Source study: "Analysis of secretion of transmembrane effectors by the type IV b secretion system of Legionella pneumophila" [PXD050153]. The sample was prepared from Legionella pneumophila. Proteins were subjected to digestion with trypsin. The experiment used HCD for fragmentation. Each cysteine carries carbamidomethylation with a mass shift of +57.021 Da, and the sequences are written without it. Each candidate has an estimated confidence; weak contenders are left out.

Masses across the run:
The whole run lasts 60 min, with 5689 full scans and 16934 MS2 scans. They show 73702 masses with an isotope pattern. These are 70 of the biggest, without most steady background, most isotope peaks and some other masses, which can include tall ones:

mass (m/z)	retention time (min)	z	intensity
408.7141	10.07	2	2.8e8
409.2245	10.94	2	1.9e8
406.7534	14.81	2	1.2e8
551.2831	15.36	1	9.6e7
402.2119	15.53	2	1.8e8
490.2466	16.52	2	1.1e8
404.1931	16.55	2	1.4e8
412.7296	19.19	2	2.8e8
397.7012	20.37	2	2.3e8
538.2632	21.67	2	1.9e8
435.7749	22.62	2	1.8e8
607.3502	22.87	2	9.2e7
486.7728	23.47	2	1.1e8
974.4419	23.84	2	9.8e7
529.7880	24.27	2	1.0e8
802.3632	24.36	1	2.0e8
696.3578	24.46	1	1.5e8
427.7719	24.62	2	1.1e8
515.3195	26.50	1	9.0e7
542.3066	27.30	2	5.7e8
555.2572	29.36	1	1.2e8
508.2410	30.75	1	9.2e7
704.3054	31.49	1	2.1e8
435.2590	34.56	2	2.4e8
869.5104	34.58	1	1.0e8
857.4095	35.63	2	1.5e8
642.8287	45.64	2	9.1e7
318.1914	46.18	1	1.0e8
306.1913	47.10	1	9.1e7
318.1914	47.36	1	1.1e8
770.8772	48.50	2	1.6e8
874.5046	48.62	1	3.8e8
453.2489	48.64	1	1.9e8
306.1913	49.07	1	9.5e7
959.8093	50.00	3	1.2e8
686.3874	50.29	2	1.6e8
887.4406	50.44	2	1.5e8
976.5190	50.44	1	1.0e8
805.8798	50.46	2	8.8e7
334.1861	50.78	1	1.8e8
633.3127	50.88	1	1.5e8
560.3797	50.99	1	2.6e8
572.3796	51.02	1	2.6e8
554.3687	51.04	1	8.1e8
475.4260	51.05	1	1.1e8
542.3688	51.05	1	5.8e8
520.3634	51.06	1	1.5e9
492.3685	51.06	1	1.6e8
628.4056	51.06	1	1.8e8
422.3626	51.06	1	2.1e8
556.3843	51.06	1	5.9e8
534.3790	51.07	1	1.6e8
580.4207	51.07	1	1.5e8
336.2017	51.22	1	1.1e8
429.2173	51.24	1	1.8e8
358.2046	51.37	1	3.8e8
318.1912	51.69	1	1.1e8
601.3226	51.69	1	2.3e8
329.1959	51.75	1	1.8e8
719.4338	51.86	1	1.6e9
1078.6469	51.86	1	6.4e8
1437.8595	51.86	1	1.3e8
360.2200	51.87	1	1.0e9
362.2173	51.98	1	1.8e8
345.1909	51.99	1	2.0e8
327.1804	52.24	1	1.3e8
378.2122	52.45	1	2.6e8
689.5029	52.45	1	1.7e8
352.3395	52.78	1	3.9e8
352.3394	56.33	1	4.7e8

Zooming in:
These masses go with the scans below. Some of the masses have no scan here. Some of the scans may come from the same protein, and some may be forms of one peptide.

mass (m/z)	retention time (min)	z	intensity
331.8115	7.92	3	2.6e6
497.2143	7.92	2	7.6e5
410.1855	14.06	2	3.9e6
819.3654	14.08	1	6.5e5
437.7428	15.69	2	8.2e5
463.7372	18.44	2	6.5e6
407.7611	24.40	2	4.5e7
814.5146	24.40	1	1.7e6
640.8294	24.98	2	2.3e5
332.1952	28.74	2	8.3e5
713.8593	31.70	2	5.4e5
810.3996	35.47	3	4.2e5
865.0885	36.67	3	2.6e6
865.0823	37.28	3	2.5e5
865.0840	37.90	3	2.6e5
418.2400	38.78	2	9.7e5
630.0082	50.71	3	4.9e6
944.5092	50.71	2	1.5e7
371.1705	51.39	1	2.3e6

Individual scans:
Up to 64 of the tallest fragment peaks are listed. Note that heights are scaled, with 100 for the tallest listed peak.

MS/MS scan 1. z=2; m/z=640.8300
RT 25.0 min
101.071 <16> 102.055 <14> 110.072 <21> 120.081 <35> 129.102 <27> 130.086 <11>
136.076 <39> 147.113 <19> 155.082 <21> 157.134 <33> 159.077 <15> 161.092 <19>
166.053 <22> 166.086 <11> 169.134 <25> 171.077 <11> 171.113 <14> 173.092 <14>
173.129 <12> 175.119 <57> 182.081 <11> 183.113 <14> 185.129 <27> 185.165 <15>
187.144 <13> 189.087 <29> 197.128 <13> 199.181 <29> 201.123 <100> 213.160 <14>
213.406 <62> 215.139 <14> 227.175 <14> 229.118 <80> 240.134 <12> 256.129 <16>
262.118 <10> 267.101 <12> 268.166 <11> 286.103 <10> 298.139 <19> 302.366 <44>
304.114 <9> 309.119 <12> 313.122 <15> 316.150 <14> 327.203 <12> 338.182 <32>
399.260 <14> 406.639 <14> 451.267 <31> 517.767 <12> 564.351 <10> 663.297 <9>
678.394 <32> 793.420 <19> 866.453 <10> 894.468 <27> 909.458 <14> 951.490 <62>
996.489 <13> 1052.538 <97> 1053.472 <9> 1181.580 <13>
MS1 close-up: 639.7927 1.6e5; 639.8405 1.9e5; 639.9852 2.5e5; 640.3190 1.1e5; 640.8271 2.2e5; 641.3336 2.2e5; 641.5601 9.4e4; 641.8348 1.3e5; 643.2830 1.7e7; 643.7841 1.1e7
Proposed sequence: VETGTDNLLYR [very strong]
Ion assignments:
m/z 201.123: a2
m/z 1052.538: y9
m/z 229.118: b2
m/z 951.490: y8
m/z 175.119: y1
m/z 136.076: Imm-Y
m/z 678.394: y5
m/z 338.182: y2
m/z 451.267: y3
m/z 199.181: LL-CO internal
m/z 894.468: y7
m/z 793.420: y6
m/z 159.077: TG internal
m/z 102.055: Imm-E
m/z 227.175: LL internal
m/z 1181.580: y10
m/z 517.767: y9-H2O²⁺
m/z 564.351: y4

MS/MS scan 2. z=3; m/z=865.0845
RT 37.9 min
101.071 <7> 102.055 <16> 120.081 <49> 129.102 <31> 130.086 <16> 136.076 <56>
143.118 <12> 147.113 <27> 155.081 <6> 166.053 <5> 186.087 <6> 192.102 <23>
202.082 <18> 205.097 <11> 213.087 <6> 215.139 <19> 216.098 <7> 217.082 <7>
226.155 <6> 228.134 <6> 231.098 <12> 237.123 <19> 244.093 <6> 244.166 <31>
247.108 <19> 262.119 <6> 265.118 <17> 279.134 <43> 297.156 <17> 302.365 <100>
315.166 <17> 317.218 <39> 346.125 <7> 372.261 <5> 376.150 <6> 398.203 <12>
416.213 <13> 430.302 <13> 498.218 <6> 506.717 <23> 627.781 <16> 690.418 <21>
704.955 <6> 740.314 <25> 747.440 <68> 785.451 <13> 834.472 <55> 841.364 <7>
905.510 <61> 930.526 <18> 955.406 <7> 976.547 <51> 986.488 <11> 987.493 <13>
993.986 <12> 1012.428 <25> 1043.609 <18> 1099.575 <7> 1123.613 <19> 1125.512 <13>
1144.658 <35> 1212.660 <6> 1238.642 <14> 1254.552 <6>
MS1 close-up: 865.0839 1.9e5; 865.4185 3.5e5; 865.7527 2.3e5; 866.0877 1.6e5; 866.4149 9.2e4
Proposed sequence: YTENVTDATEEQINQ(deam)AANDLKPK [weak]; else YTENVTDATEEQIN(deam)QAANDLKPK [weak]
Ion assignments under the best match:
m/z 136.076: Imm-Y
m/z 129.102: y1-H2O
m/z 244.166: y2
m/z 147.113: y1
m/z 237.123: a2
m/z 247.108: b2-H2O
m/z 265.118: b2
m/z 102.055: Imm-E
m/z 130.086: y1-NH3
m/z 785.451: y7
m/z 993.986: y18²⁺
m/z 101.071: Imm-Q
m/z 1099.575: y10
m/z 226.155: y2-H2O
m/z 1212.660: y11
m/z 376.150: b3-H2O
m/z 372.261: y3

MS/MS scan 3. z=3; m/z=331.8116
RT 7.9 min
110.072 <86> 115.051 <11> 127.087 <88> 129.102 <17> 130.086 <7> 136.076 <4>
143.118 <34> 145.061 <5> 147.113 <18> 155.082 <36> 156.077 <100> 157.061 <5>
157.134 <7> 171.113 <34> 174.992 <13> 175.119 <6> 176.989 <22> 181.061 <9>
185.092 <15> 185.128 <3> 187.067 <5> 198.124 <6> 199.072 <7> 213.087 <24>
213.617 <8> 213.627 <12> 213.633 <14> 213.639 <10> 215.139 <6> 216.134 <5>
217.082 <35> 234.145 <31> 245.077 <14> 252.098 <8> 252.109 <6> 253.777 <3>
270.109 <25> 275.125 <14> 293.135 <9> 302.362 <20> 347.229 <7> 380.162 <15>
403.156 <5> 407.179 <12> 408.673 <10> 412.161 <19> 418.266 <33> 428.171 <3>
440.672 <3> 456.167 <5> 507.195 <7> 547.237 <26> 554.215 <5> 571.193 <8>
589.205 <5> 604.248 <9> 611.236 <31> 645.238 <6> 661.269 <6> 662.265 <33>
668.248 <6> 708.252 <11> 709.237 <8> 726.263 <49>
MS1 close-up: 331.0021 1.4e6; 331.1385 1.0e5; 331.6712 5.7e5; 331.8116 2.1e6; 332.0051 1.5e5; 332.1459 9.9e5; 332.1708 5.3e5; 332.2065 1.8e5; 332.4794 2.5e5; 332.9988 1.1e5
Proposed sequence: LGPDGM(ox)NHH [very strong]
Ion assignments:
m/z 156.077: y1
m/z 110.072: Imm-H
m/z 726.263: y6
m/z 171.113: b2
m/z 143.118: a2
m/z 662.265: y6-CH4SO
m/z 611.236: y5
m/z 547.237: y5-CH4SO
m/z 270.109: GPD internal
m/z 412.161: y7²⁺
m/z 380.162: y7-CH4SO²⁺
m/z 275.125: y2-H2O
m/z 407.179: y3
m/z 708.252: y6-H2O
m/z 408.673: y8-CH4SO²⁺
m/z 293.135: y2
m/z 709.237: y6-NH3
m/z 668.248: PDGM(ox)NH internal
m/z 554.215: y4
m/z 456.167: GM(ox)NH internal
m/z 403.156: y7-H2O²⁺
m/z 440.672: y8²⁺

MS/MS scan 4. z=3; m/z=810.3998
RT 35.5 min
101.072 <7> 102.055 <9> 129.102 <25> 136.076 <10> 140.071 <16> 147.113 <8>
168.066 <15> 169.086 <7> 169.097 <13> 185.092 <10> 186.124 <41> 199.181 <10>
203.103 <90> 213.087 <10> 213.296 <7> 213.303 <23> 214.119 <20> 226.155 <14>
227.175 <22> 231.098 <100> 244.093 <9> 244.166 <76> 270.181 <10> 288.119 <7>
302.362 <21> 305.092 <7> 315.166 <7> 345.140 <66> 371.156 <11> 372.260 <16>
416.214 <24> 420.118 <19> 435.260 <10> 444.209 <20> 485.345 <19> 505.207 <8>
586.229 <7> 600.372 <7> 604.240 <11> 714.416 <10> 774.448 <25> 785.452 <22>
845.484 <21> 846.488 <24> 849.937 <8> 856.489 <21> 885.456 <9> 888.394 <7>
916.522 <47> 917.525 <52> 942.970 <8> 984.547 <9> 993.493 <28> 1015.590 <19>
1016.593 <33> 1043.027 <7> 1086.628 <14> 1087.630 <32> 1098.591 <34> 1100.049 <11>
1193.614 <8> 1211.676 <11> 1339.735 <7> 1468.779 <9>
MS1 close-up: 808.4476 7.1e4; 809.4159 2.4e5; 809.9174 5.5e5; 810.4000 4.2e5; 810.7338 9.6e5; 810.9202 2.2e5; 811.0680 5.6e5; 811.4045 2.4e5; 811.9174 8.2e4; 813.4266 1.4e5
Proposed sequence: TENVTDATEEQINQAANDLKPK [very strong]
Ion assignments:
m/z 231.098: b2
m/z 203.103: a2
m/z 244.166: y2
m/z 345.140: b3
m/z 186.124: NV-CO internal
m/z 1098.591: y10
m/z 993.493: y18²⁺
m/z 129.102: y1-H2O
m/z 416.214: a4
m/z 785.452: y7
m/z 856.489: y8
m/z 214.119: NV internal
m/z 444.209: b4
m/z 485.345: y4
m/z 372.260: y3
m/z 226.155: y2-H2O
m/z 1211.676: y11
m/z 1100.049: y20²⁺
m/z 714.416: y6
m/z 213.087: b2-H2O
m/z 1468.779: y13
m/z 885.456: y16²⁺
m/z 102.055: Imm-E
m/z 984.547: y9
m/z 244.093: EN internal
m/z 942.970: y17²⁺
m/z 147.113: y1
m/z 849.937: y15²⁺
m/z 288.119: TDA internal
m/z 1043.027: y19²⁺
m/z 315.166: NVT internal
m/z 101.072: Imm-Q
m/z 600.372: y5
m/z 1339.735: y12

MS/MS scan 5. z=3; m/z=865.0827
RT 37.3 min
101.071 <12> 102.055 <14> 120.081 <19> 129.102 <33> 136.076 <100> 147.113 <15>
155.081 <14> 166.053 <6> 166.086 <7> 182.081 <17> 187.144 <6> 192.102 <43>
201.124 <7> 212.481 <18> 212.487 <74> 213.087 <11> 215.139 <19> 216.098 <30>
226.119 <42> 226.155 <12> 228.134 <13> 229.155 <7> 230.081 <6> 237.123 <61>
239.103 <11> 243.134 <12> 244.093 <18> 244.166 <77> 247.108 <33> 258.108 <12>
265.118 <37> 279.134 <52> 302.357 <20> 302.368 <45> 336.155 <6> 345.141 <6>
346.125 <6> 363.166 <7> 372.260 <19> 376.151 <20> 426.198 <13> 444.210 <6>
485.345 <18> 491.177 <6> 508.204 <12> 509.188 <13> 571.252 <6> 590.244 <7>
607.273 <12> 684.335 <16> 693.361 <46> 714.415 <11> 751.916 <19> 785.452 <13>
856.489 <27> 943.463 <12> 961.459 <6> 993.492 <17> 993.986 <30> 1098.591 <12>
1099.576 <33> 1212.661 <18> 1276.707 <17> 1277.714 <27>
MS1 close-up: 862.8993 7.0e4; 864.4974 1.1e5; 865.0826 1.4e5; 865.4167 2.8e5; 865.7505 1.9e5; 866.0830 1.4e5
Against scan 4, this peptide measures about 164.05 Da heavier. Shared peaks include scan 4's y1, y2, y3, y4, y6, y7 and y8.
Proposed sequence: YTENVTDATEEQINQ(deam)AANDLKPK [weak]; else YTENVTDATEEQIN(deam)QAANDLKPK [weak]
Ion assignments under the best match:
m/z 136.076: Imm-Y
m/z 244.166: y2
m/z 237.123: a2
m/z 265.118: b2
m/z 129.102: y1-H2O
m/z 247.108: b2-H2O
m/z 1099.576: y10
m/z 216.098: EN-CO internal
m/z 993.986: y18²⁺
m/z 856.489: y8
m/z 376.151: b3-H2O
m/z 372.260: y3
m/z 485.345: y4
m/z 1212.661: y11
m/z 244.093: EN internal
m/z 147.113: y1
m/z 102.055: Imm-E
m/z 228.134: IN internal
m/z 785.452: y7
m/z 226.155: y2-H2O
m/z 101.071: Imm-Q
m/z 943.463: y17²⁺
m/z 607.273: b5
m/z 508.204: b4
m/z 258.108: EQ internal
m/z 714.415: y6
m/z 201.124: VT internal
m/z 590.244: b5-NH3
m/z 345.141: TEN internal
m/z 491.177: b4-NH3
m/z 444.210: TENV internal

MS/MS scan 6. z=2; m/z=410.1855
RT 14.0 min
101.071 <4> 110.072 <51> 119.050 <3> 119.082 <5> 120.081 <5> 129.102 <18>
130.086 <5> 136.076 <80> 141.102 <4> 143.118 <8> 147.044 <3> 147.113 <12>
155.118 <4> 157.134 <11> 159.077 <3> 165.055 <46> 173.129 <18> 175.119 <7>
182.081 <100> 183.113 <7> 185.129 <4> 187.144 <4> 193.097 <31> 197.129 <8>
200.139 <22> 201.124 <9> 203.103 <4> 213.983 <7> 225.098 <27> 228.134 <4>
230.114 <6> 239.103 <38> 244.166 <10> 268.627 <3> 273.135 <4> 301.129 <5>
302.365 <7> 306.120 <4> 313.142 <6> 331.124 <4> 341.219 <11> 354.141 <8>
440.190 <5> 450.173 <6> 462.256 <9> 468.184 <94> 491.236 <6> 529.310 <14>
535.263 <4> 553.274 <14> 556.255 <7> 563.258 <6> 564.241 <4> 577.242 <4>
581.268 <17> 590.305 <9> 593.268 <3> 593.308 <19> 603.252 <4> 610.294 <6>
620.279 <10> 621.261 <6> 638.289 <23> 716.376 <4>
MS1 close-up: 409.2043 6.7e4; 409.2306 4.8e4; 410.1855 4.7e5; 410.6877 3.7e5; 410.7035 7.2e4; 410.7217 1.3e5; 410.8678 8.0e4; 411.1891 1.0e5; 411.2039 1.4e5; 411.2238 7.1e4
Proposed sequence: HSENLGY [strong]
Ion assignments:
m/z 182.081: y1
m/z 468.184: b4
m/z 136.076: Imm-Y
m/z 110.072: Imm-H
m/z 239.103: y2
m/z 225.098: b2
m/z 638.289: b6
m/z 200.139: NL-CO internal
m/z 581.268: b5
m/z 553.274: a5
m/z 620.279: b6-H2O
m/z 354.141: b3
m/z 450.173: b4-H2O
m/z 621.261: b6-NH3
m/z 610.294: a6
m/z 563.258: b5-H2O
m/z 440.190: a4
m/z 228.134: NL internal
m/z 564.241: b5-NH3
m/z 331.124: SEN internal

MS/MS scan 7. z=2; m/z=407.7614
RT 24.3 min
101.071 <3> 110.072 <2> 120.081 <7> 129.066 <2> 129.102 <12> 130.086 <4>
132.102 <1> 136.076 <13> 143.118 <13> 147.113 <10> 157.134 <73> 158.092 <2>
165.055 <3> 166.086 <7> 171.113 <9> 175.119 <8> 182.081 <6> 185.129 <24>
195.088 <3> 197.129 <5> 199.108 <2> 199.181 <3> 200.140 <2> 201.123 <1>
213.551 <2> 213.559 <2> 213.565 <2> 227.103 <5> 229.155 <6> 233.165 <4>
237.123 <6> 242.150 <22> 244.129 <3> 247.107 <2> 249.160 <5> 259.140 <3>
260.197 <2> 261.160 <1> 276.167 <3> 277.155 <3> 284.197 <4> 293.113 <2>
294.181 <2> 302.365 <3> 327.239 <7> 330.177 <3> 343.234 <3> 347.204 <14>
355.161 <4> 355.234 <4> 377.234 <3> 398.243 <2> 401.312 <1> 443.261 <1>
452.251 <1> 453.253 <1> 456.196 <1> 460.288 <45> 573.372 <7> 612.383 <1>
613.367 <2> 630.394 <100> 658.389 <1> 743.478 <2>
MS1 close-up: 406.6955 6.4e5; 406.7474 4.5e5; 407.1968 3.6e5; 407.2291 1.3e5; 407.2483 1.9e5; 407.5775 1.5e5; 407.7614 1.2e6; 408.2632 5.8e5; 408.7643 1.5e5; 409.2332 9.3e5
Proposed sequence: ALGIIATR [very strong]
Ion assignments:
m/z 630.394: y6
m/z 157.134: a2
m/z 460.288: y4
m/z 185.129: b2
m/z 242.150: b3
m/z 347.204: y3
m/z 143.118: LG-CO internal
m/z 171.113: LG internal
m/z 175.119: y1
m/z 573.372: y5
m/z 327.239: a4
m/z 355.234: b4
m/z 284.197: LGI internal
m/z 330.177: y3-NH3
m/z 259.140: y2-NH3
m/z 276.167: y2
m/z 613.367: y6-NH3
m/z 743.478: y7
m/z 158.092: y1-NH3
m/z 443.261: y4-NH3
m/z 612.383: y6-H2O

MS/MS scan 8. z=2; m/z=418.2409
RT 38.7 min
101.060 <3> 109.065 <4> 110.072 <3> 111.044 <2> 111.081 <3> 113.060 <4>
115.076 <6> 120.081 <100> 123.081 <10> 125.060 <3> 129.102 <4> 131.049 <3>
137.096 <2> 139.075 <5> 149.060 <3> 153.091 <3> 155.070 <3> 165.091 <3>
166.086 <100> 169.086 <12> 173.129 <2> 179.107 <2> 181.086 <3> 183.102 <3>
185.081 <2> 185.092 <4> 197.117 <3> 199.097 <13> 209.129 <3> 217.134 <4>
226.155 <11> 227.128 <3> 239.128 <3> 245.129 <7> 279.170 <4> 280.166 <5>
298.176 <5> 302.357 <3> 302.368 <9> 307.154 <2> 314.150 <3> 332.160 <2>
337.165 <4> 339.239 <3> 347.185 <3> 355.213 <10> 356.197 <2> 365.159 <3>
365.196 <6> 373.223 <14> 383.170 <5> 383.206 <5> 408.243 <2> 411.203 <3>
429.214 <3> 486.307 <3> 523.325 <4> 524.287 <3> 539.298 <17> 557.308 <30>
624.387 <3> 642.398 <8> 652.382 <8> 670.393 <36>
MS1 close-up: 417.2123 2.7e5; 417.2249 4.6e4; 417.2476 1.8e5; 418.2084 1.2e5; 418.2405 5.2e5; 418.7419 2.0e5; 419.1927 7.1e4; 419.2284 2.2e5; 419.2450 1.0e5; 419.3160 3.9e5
Proposed sequence: KPFPSIF [strong]
Ion assignments:
m/z 166.086: y1
m/z 120.081: Imm-F
m/z 670.393: b6
m/z 557.308: b5
m/z 539.298: b5-H2O
m/z 373.223: b3
m/z 226.155: b2
m/z 355.213: b3-H2O
m/z 652.382: b6-H2O
m/z 642.398: a6
m/z 245.129: PF internal
m/z 280.166: PSI-H2O internal
m/z 298.176: PSI internal
m/z 279.170: y2
m/z 185.092: PS internal
m/z 217.134: PF-CO internal
m/z 227.128: b4-NH3²⁺
m/z 209.129: b2-NH3
m/z 429.214: PFPS internal
m/z 314.150: FPS-H2O internal
m/z 332.160: FPS internal
m/z 356.197: b3-NH3

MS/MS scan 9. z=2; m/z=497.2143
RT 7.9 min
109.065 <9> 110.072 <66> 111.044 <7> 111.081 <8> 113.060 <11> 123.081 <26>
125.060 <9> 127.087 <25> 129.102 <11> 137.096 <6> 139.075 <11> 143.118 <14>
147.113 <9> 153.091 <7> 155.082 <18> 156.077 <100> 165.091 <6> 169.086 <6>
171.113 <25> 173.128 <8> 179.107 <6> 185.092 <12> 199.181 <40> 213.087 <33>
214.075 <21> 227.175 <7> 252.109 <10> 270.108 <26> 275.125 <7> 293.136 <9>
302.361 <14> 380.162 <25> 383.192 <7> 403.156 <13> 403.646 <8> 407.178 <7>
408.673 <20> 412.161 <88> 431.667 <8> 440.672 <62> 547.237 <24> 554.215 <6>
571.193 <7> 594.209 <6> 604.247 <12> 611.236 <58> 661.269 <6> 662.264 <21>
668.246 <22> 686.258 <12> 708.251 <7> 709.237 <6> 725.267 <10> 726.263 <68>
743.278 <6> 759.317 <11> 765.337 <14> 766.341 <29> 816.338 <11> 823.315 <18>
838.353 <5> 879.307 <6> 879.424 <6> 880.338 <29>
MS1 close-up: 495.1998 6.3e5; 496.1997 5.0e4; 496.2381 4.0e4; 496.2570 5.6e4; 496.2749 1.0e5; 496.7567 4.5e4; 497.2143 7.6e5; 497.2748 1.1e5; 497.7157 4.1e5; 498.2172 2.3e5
The same neutral mass as scan 3, in a different charge state and at about the same time. Recurring here: scan 3's y1, y2, y3, y4, y5, y6, y7²⁺ and y8²⁺.
Proposed sequence: LGPDGM(ox)NHH [very strong]
Ion assignments:
m/z 156.077: y1
m/z 412.161: y7²⁺
m/z 726.263: y6
m/z 110.072: Imm-H
m/z 440.672: y8²⁺
m/z 611.236: y5
m/z 213.087: PD internal
m/z 880.338: y8
m/z 270.108: GPD internal
m/z 380.162: y7-CH4SO²⁺
m/z 171.113: b2
m/z 127.087: GP-CO internal
m/z 547.237: y5-CH4SO
m/z 668.246: PDGM(ox)NH internal
m/z 662.264: y6-CH4SO
m/z 408.673: y8-CH4SO²⁺
m/z 823.315: y7
m/z 155.082: GP internal
m/z 143.118: a2
m/z 403.156: y7-H2O²⁺
m/z 185.092: PD-CO internal
m/z 816.338: y8-CH4SO
m/z 759.317: y7-CH4SO
m/z 252.109: NH internal
m/z 293.136: y2
m/z 403.646: y7-NH3²⁺
m/z 431.667: y8-H2O²⁺
m/z 407.178: y3
m/z 708.251: y6-H2O
m/z 383.192: b4
m/z 275.125: y2-H2O
m/z 594.209: y5-NH3
m/z 709.237: y6-NH3
m/z 554.215: y4
m/z 838.353: b8

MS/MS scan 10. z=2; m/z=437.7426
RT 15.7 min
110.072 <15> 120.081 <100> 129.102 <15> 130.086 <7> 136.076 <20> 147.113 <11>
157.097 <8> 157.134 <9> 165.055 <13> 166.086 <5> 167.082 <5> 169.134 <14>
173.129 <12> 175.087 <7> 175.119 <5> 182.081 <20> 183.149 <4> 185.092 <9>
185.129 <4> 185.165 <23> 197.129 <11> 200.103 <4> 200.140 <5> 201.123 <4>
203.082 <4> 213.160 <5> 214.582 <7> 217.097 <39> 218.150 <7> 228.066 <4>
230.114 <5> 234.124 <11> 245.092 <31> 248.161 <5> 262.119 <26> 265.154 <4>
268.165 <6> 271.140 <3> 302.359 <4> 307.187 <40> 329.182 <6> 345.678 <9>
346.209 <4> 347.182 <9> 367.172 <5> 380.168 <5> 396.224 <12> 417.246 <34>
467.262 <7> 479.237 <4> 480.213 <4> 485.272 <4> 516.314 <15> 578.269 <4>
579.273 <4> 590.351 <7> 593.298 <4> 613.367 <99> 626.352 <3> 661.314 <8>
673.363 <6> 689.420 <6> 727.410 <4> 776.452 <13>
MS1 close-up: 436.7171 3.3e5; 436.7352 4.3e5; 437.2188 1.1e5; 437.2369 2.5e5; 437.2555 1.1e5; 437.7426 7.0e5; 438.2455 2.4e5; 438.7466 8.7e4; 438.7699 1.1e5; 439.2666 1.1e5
Proposed sequence: FNPVAQAK [very strong]
Ion assignments:
m/z 120.081: Imm-F
m/z 613.367: y6
m/z 307.187: y6²⁺
m/z 417.246: y4
m/z 245.092: b2-NH3
m/z 262.119: b2
m/z 129.102: y1-H2O
m/z 516.314: y5
m/z 169.134: PV-CO internal
m/z 396.224: PVAQ internal
m/z 147.113: y1
m/z 234.124: a2
m/z 197.129: PV internal
m/z 467.262: PVAQA internal
m/z 218.150: y2
m/z 130.086: y1-NH3
m/z 268.165: PVA internal
m/z 329.182: y3-NH3
m/z 200.140: y2-H2O
m/z 346.209: y3
m/z 201.123: y2-NH3
m/z 727.410: y7
m/z 200.103: AQ internal
m/z 271.140: AQA internal

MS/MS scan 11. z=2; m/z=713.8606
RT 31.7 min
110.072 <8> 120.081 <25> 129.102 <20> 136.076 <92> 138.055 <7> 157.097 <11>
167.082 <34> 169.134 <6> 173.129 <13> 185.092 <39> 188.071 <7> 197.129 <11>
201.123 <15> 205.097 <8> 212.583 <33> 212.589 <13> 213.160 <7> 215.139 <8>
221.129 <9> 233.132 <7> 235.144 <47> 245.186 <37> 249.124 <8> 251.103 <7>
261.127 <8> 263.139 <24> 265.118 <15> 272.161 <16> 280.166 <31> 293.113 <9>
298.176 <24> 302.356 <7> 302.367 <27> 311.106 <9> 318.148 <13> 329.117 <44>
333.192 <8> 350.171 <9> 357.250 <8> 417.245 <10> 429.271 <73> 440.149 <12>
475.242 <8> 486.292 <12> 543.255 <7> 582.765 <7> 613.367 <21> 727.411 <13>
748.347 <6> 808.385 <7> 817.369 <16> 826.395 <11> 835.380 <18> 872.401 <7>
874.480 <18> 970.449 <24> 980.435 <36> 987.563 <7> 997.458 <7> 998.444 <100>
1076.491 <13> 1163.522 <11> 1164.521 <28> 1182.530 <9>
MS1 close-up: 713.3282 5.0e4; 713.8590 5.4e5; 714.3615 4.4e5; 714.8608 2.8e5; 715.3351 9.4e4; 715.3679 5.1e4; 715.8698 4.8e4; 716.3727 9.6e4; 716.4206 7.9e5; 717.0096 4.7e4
Compared with scan 10, this peptide measures about 552.24 Da heavier. The peaks in common include that scan's y4, y6 and y7.
Proposed sequence: YEM(ox)LFNPVAQAK [moderate]
Ion assignments:
m/z 136.076: Imm-Y
m/z 120.081: Imm-F
m/z 613.367: y6
m/z 129.102: y1-H2O
m/z 874.480: y8
m/z 201.123: y2-NH3
m/z 265.118: a2
m/z 727.411: y7
m/z 440.149: b3
m/z 417.245: y4
m/z 293.113: b2
m/z 987.563: y9

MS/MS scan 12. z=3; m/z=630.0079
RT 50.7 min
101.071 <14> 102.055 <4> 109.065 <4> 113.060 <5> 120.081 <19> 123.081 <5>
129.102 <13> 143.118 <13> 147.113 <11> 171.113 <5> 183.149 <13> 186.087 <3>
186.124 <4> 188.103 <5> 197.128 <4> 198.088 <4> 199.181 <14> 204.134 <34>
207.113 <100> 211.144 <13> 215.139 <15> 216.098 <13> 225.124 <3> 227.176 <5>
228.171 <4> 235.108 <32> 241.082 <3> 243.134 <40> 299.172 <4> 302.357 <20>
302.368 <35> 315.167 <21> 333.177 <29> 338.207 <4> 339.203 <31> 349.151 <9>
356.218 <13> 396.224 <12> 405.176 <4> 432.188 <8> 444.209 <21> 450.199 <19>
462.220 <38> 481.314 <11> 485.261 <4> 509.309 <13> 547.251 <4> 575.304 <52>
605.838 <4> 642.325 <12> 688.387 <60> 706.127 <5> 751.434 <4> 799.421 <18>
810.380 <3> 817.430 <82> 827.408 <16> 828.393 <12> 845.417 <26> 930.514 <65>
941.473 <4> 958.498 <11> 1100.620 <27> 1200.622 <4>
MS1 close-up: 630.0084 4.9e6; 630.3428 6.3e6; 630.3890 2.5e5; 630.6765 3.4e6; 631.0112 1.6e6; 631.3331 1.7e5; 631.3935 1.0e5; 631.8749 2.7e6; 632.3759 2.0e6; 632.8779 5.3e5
Proposed sequence: SFNTPLQGIIELIEEGK [very strong]
Ion assignments:
m/z 207.113: a2
m/z 817.430: y7
m/z 930.514: y8
m/z 688.387: y6
m/z 575.304: y5
m/z 243.134: IE internal
m/z 462.220: y4
m/z 204.134: y2
m/z 235.108: b2
m/z 339.203: PLQ internal
m/z 333.177: y3
m/z 1100.620: y10
m/z 845.417: b8
m/z 315.167: y3-H2O
m/z 444.209: y4-H2O
m/z 120.081: Imm-F
m/z 450.199: b4
m/z 799.421: y7-H2O
m/z 827.408: b8-H2O
m/z 215.139: IE-CO internal
m/z 101.071: Imm-Q
m/z 199.181: II-CO internal
m/z 356.218: IIE internal
m/z 129.102: y1-H2O
m/z 143.118: GI-CO internal
m/z 183.149: PL-CO internal
m/z 216.098: NT internal
m/z 211.144: PL internal
m/z 509.309: PLQGI internal
m/z 396.224: PLQG internal
m/z 828.393: b8-NH3
m/z 642.325: b6-H2O
m/z 958.498: b9
m/z 147.113: y1
m/z 349.151: b3
m/z 432.188: b4-H2O
m/z 227.176: II internal
m/z 171.113: GI internal
m/z 188.103: NT-CO internal
m/z 485.261: ELIE internal
m/z 941.473: b9-NH3
m/z 102.055: Imm-E
m/z 299.172: LQG internal
m/z 186.124: y2-H2O
m/z 547.251: b5
m/z 338.207: IIE-H2O internal
m/z 198.088: NT-H2O internal
m/z 605.838: y11-H2O²⁺
m/z 1200.622: b11
m/z 186.087: QG internal
m/z 225.124: IE-H2O internal

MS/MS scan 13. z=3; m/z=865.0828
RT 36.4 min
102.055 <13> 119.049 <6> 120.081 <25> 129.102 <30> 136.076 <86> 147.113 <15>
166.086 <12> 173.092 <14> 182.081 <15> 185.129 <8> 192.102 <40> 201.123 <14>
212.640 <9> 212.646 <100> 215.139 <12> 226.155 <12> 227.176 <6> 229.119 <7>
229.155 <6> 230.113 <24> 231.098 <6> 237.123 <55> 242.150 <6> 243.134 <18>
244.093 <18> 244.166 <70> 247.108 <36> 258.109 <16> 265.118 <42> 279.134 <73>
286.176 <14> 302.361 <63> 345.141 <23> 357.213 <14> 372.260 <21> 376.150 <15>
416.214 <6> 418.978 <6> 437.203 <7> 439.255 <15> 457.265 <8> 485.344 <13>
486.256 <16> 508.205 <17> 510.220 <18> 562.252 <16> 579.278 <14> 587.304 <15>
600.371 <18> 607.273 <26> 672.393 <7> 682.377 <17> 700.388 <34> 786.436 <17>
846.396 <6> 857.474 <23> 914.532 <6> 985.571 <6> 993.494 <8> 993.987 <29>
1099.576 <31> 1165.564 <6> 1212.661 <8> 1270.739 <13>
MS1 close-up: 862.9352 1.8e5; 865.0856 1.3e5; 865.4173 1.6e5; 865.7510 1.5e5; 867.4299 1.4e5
Against scan 4, the neutral mass is about 164.05 Da heavier. Recurring here: scan 4's y1, y2, y3, y4 and y5.
Proposed sequence: YTENVTDATEEQINQAAN(deam)DLKPK [very strong]
Ion assignments:
m/z 136.076: Imm-Y
m/z 244.166: y2
m/z 237.123: a2
m/z 265.118: b2
m/z 247.108: b2-H2O
m/z 1099.576: y10
m/z 129.102: y1-H2O
m/z 993.987: y18²⁺
m/z 607.273: b5
m/z 857.474: y8
m/z 345.141: TEN internal
m/z 372.260: y3
m/z 600.371: y5
m/z 508.205: b4
m/z 786.436: y7
m/z 258.109: AAN(deam) internal
m/z 147.113: y1
m/z 376.150: b3-H2O
m/z 357.213: DLK internal
m/z 579.278: a5
m/z 102.055: Imm-E
m/z 485.344: y4
m/z 226.155: y2-H2O
m/z 1212.661: y11

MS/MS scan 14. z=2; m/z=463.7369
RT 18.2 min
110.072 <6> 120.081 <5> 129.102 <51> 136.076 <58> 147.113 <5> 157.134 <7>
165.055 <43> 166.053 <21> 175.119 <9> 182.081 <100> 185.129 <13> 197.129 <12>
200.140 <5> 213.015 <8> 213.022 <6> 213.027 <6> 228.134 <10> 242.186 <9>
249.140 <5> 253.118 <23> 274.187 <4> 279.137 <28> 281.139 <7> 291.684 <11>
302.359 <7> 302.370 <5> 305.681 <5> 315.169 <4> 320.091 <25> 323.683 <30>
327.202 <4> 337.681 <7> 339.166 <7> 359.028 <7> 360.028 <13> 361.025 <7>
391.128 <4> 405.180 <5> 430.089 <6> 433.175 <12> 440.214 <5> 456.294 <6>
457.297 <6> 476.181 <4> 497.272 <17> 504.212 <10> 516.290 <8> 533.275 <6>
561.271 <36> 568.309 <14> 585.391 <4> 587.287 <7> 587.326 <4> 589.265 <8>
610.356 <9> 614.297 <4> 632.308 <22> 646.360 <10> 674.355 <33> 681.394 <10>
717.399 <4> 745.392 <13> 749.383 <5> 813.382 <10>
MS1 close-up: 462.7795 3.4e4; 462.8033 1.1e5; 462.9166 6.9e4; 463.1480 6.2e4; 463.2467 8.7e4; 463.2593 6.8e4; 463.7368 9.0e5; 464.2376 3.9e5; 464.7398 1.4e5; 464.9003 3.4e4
Proposed sequence: IKDGM(ox)IAY [very strong]
Ion assignments:
m/z 182.081: y1
m/z 136.076: Imm-Y
m/z 561.271: b5
m/z 674.355: b6
m/z 320.091: DGM(ox) internal
m/z 253.118: y2
m/z 497.272: b5-CH4SO
m/z 745.392: b7
m/z 433.175: DGM(ox)I internal
m/z 646.360: a6
m/z 681.394: b7-CH4SO
m/z 813.382: y7
m/z 610.356: b6-CH4SO
m/z 242.186: b2
m/z 281.139: b5²⁺
m/z 337.681: b6²⁺
m/z 533.275: a5
m/z 749.383: y7-CH4SO
m/z 717.399: a7

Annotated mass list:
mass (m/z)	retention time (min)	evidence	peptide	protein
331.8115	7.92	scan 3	LGPDGM(ox)NHH	Cytochrome bd-I ubiquinol oxidase subunit CydA (A0AAN5PJI9)
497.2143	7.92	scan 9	LGPDGM(ox)NHH	Cytochrome bd-I ubiquinol oxidase subunit CydA (A0AAN5PJI9)
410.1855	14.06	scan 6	HSENLGY	Cytochrome bd-I ubiquinol oxidase subunit CydA (A0AAN5PJI9)
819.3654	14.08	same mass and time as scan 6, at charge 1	HSENLGY	Cytochrome bd-I ubiquinol oxidase subunit CydA (A0AAN5PJI9)
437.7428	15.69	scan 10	FNPVAQAK	Cytochrome bd-I ubiquinol oxidase subunit CydA (A0AAN5PJI9)
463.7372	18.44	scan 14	IKDGM(ox)IAY	Cytochrome bd-I ubiquinol oxidase subunit CydA (A0AAN5PJI9)
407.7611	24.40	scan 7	ALGIIATR	Cytochrome bd-I ubiquinol oxidase subunit CydA (A0AAN5PJI9)
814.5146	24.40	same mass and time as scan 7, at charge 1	ALGIIATR	Cytochrome bd-I ubiquinol oxidase subunit CydA (A0AAN5PJI9)
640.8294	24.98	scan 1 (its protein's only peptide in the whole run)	VETGTDNLLYR	Lpg2745 family Dot/Icm T4SS effector (A0AAP3HAC5) (rests on one peptide)
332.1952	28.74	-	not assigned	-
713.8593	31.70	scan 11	YEM(ox)LFNPVAQAK (uncertain)	Cytochrome bd-I ubiquinol oxidase subunit CydA (A0AAN5PJI9), if the peptide is right
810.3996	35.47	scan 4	TENVTDATEEQINQAANDLKPK	Cytochrome bd-I ubiquinol oxidase subunit CydA (A0AAN5PJI9)
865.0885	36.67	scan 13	YTENVTDATEEQINQAAN(deam)DLKPK	Cytochrome bd-I ubiquinol oxidase subunit CydA (A0AAN5PJI9)
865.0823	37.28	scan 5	YTENVTDATEEQINQ(deam)AANDLKPK (site uncertain)	Cytochrome bd-I ubiquinol oxidase subunit CydA (A0AAN5PJI9)
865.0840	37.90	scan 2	YTENVTDATEEQINQ(deam)AANDLKPK (site uncertain)	Cytochrome bd-I ubiquinol oxidase subunit CydA (A0AAN5PJI9)
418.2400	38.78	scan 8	KPFPSIF	CAP domain-containing protein (A0A378K2B5)
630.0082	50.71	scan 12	SFNTPLQGIIELIEEGK	Cytochrome bd-I ubiquinol oxidase subunit CydA (A0AAN5PJI9)
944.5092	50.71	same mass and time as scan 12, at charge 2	SFNTPLQGIIELIEEGK	Cytochrome bd-I ubiquinol oxidase subunit CydA (A0AAN5PJI9)
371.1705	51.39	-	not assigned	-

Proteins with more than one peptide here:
- Scans 2, 3, 4, 5, 6, 7, 9, 10, 12, 13 and 14: 8 peptides of Cytochrome bd-I ubiquinol oxidase subunit CydA (JBJ86_12405, A0AAN5PJI9). These scans cover residues 179-186, 294-318, 321-328, 350-356, 363-385 and 502-510 of its 510 residues. Scan 11 may belong here too.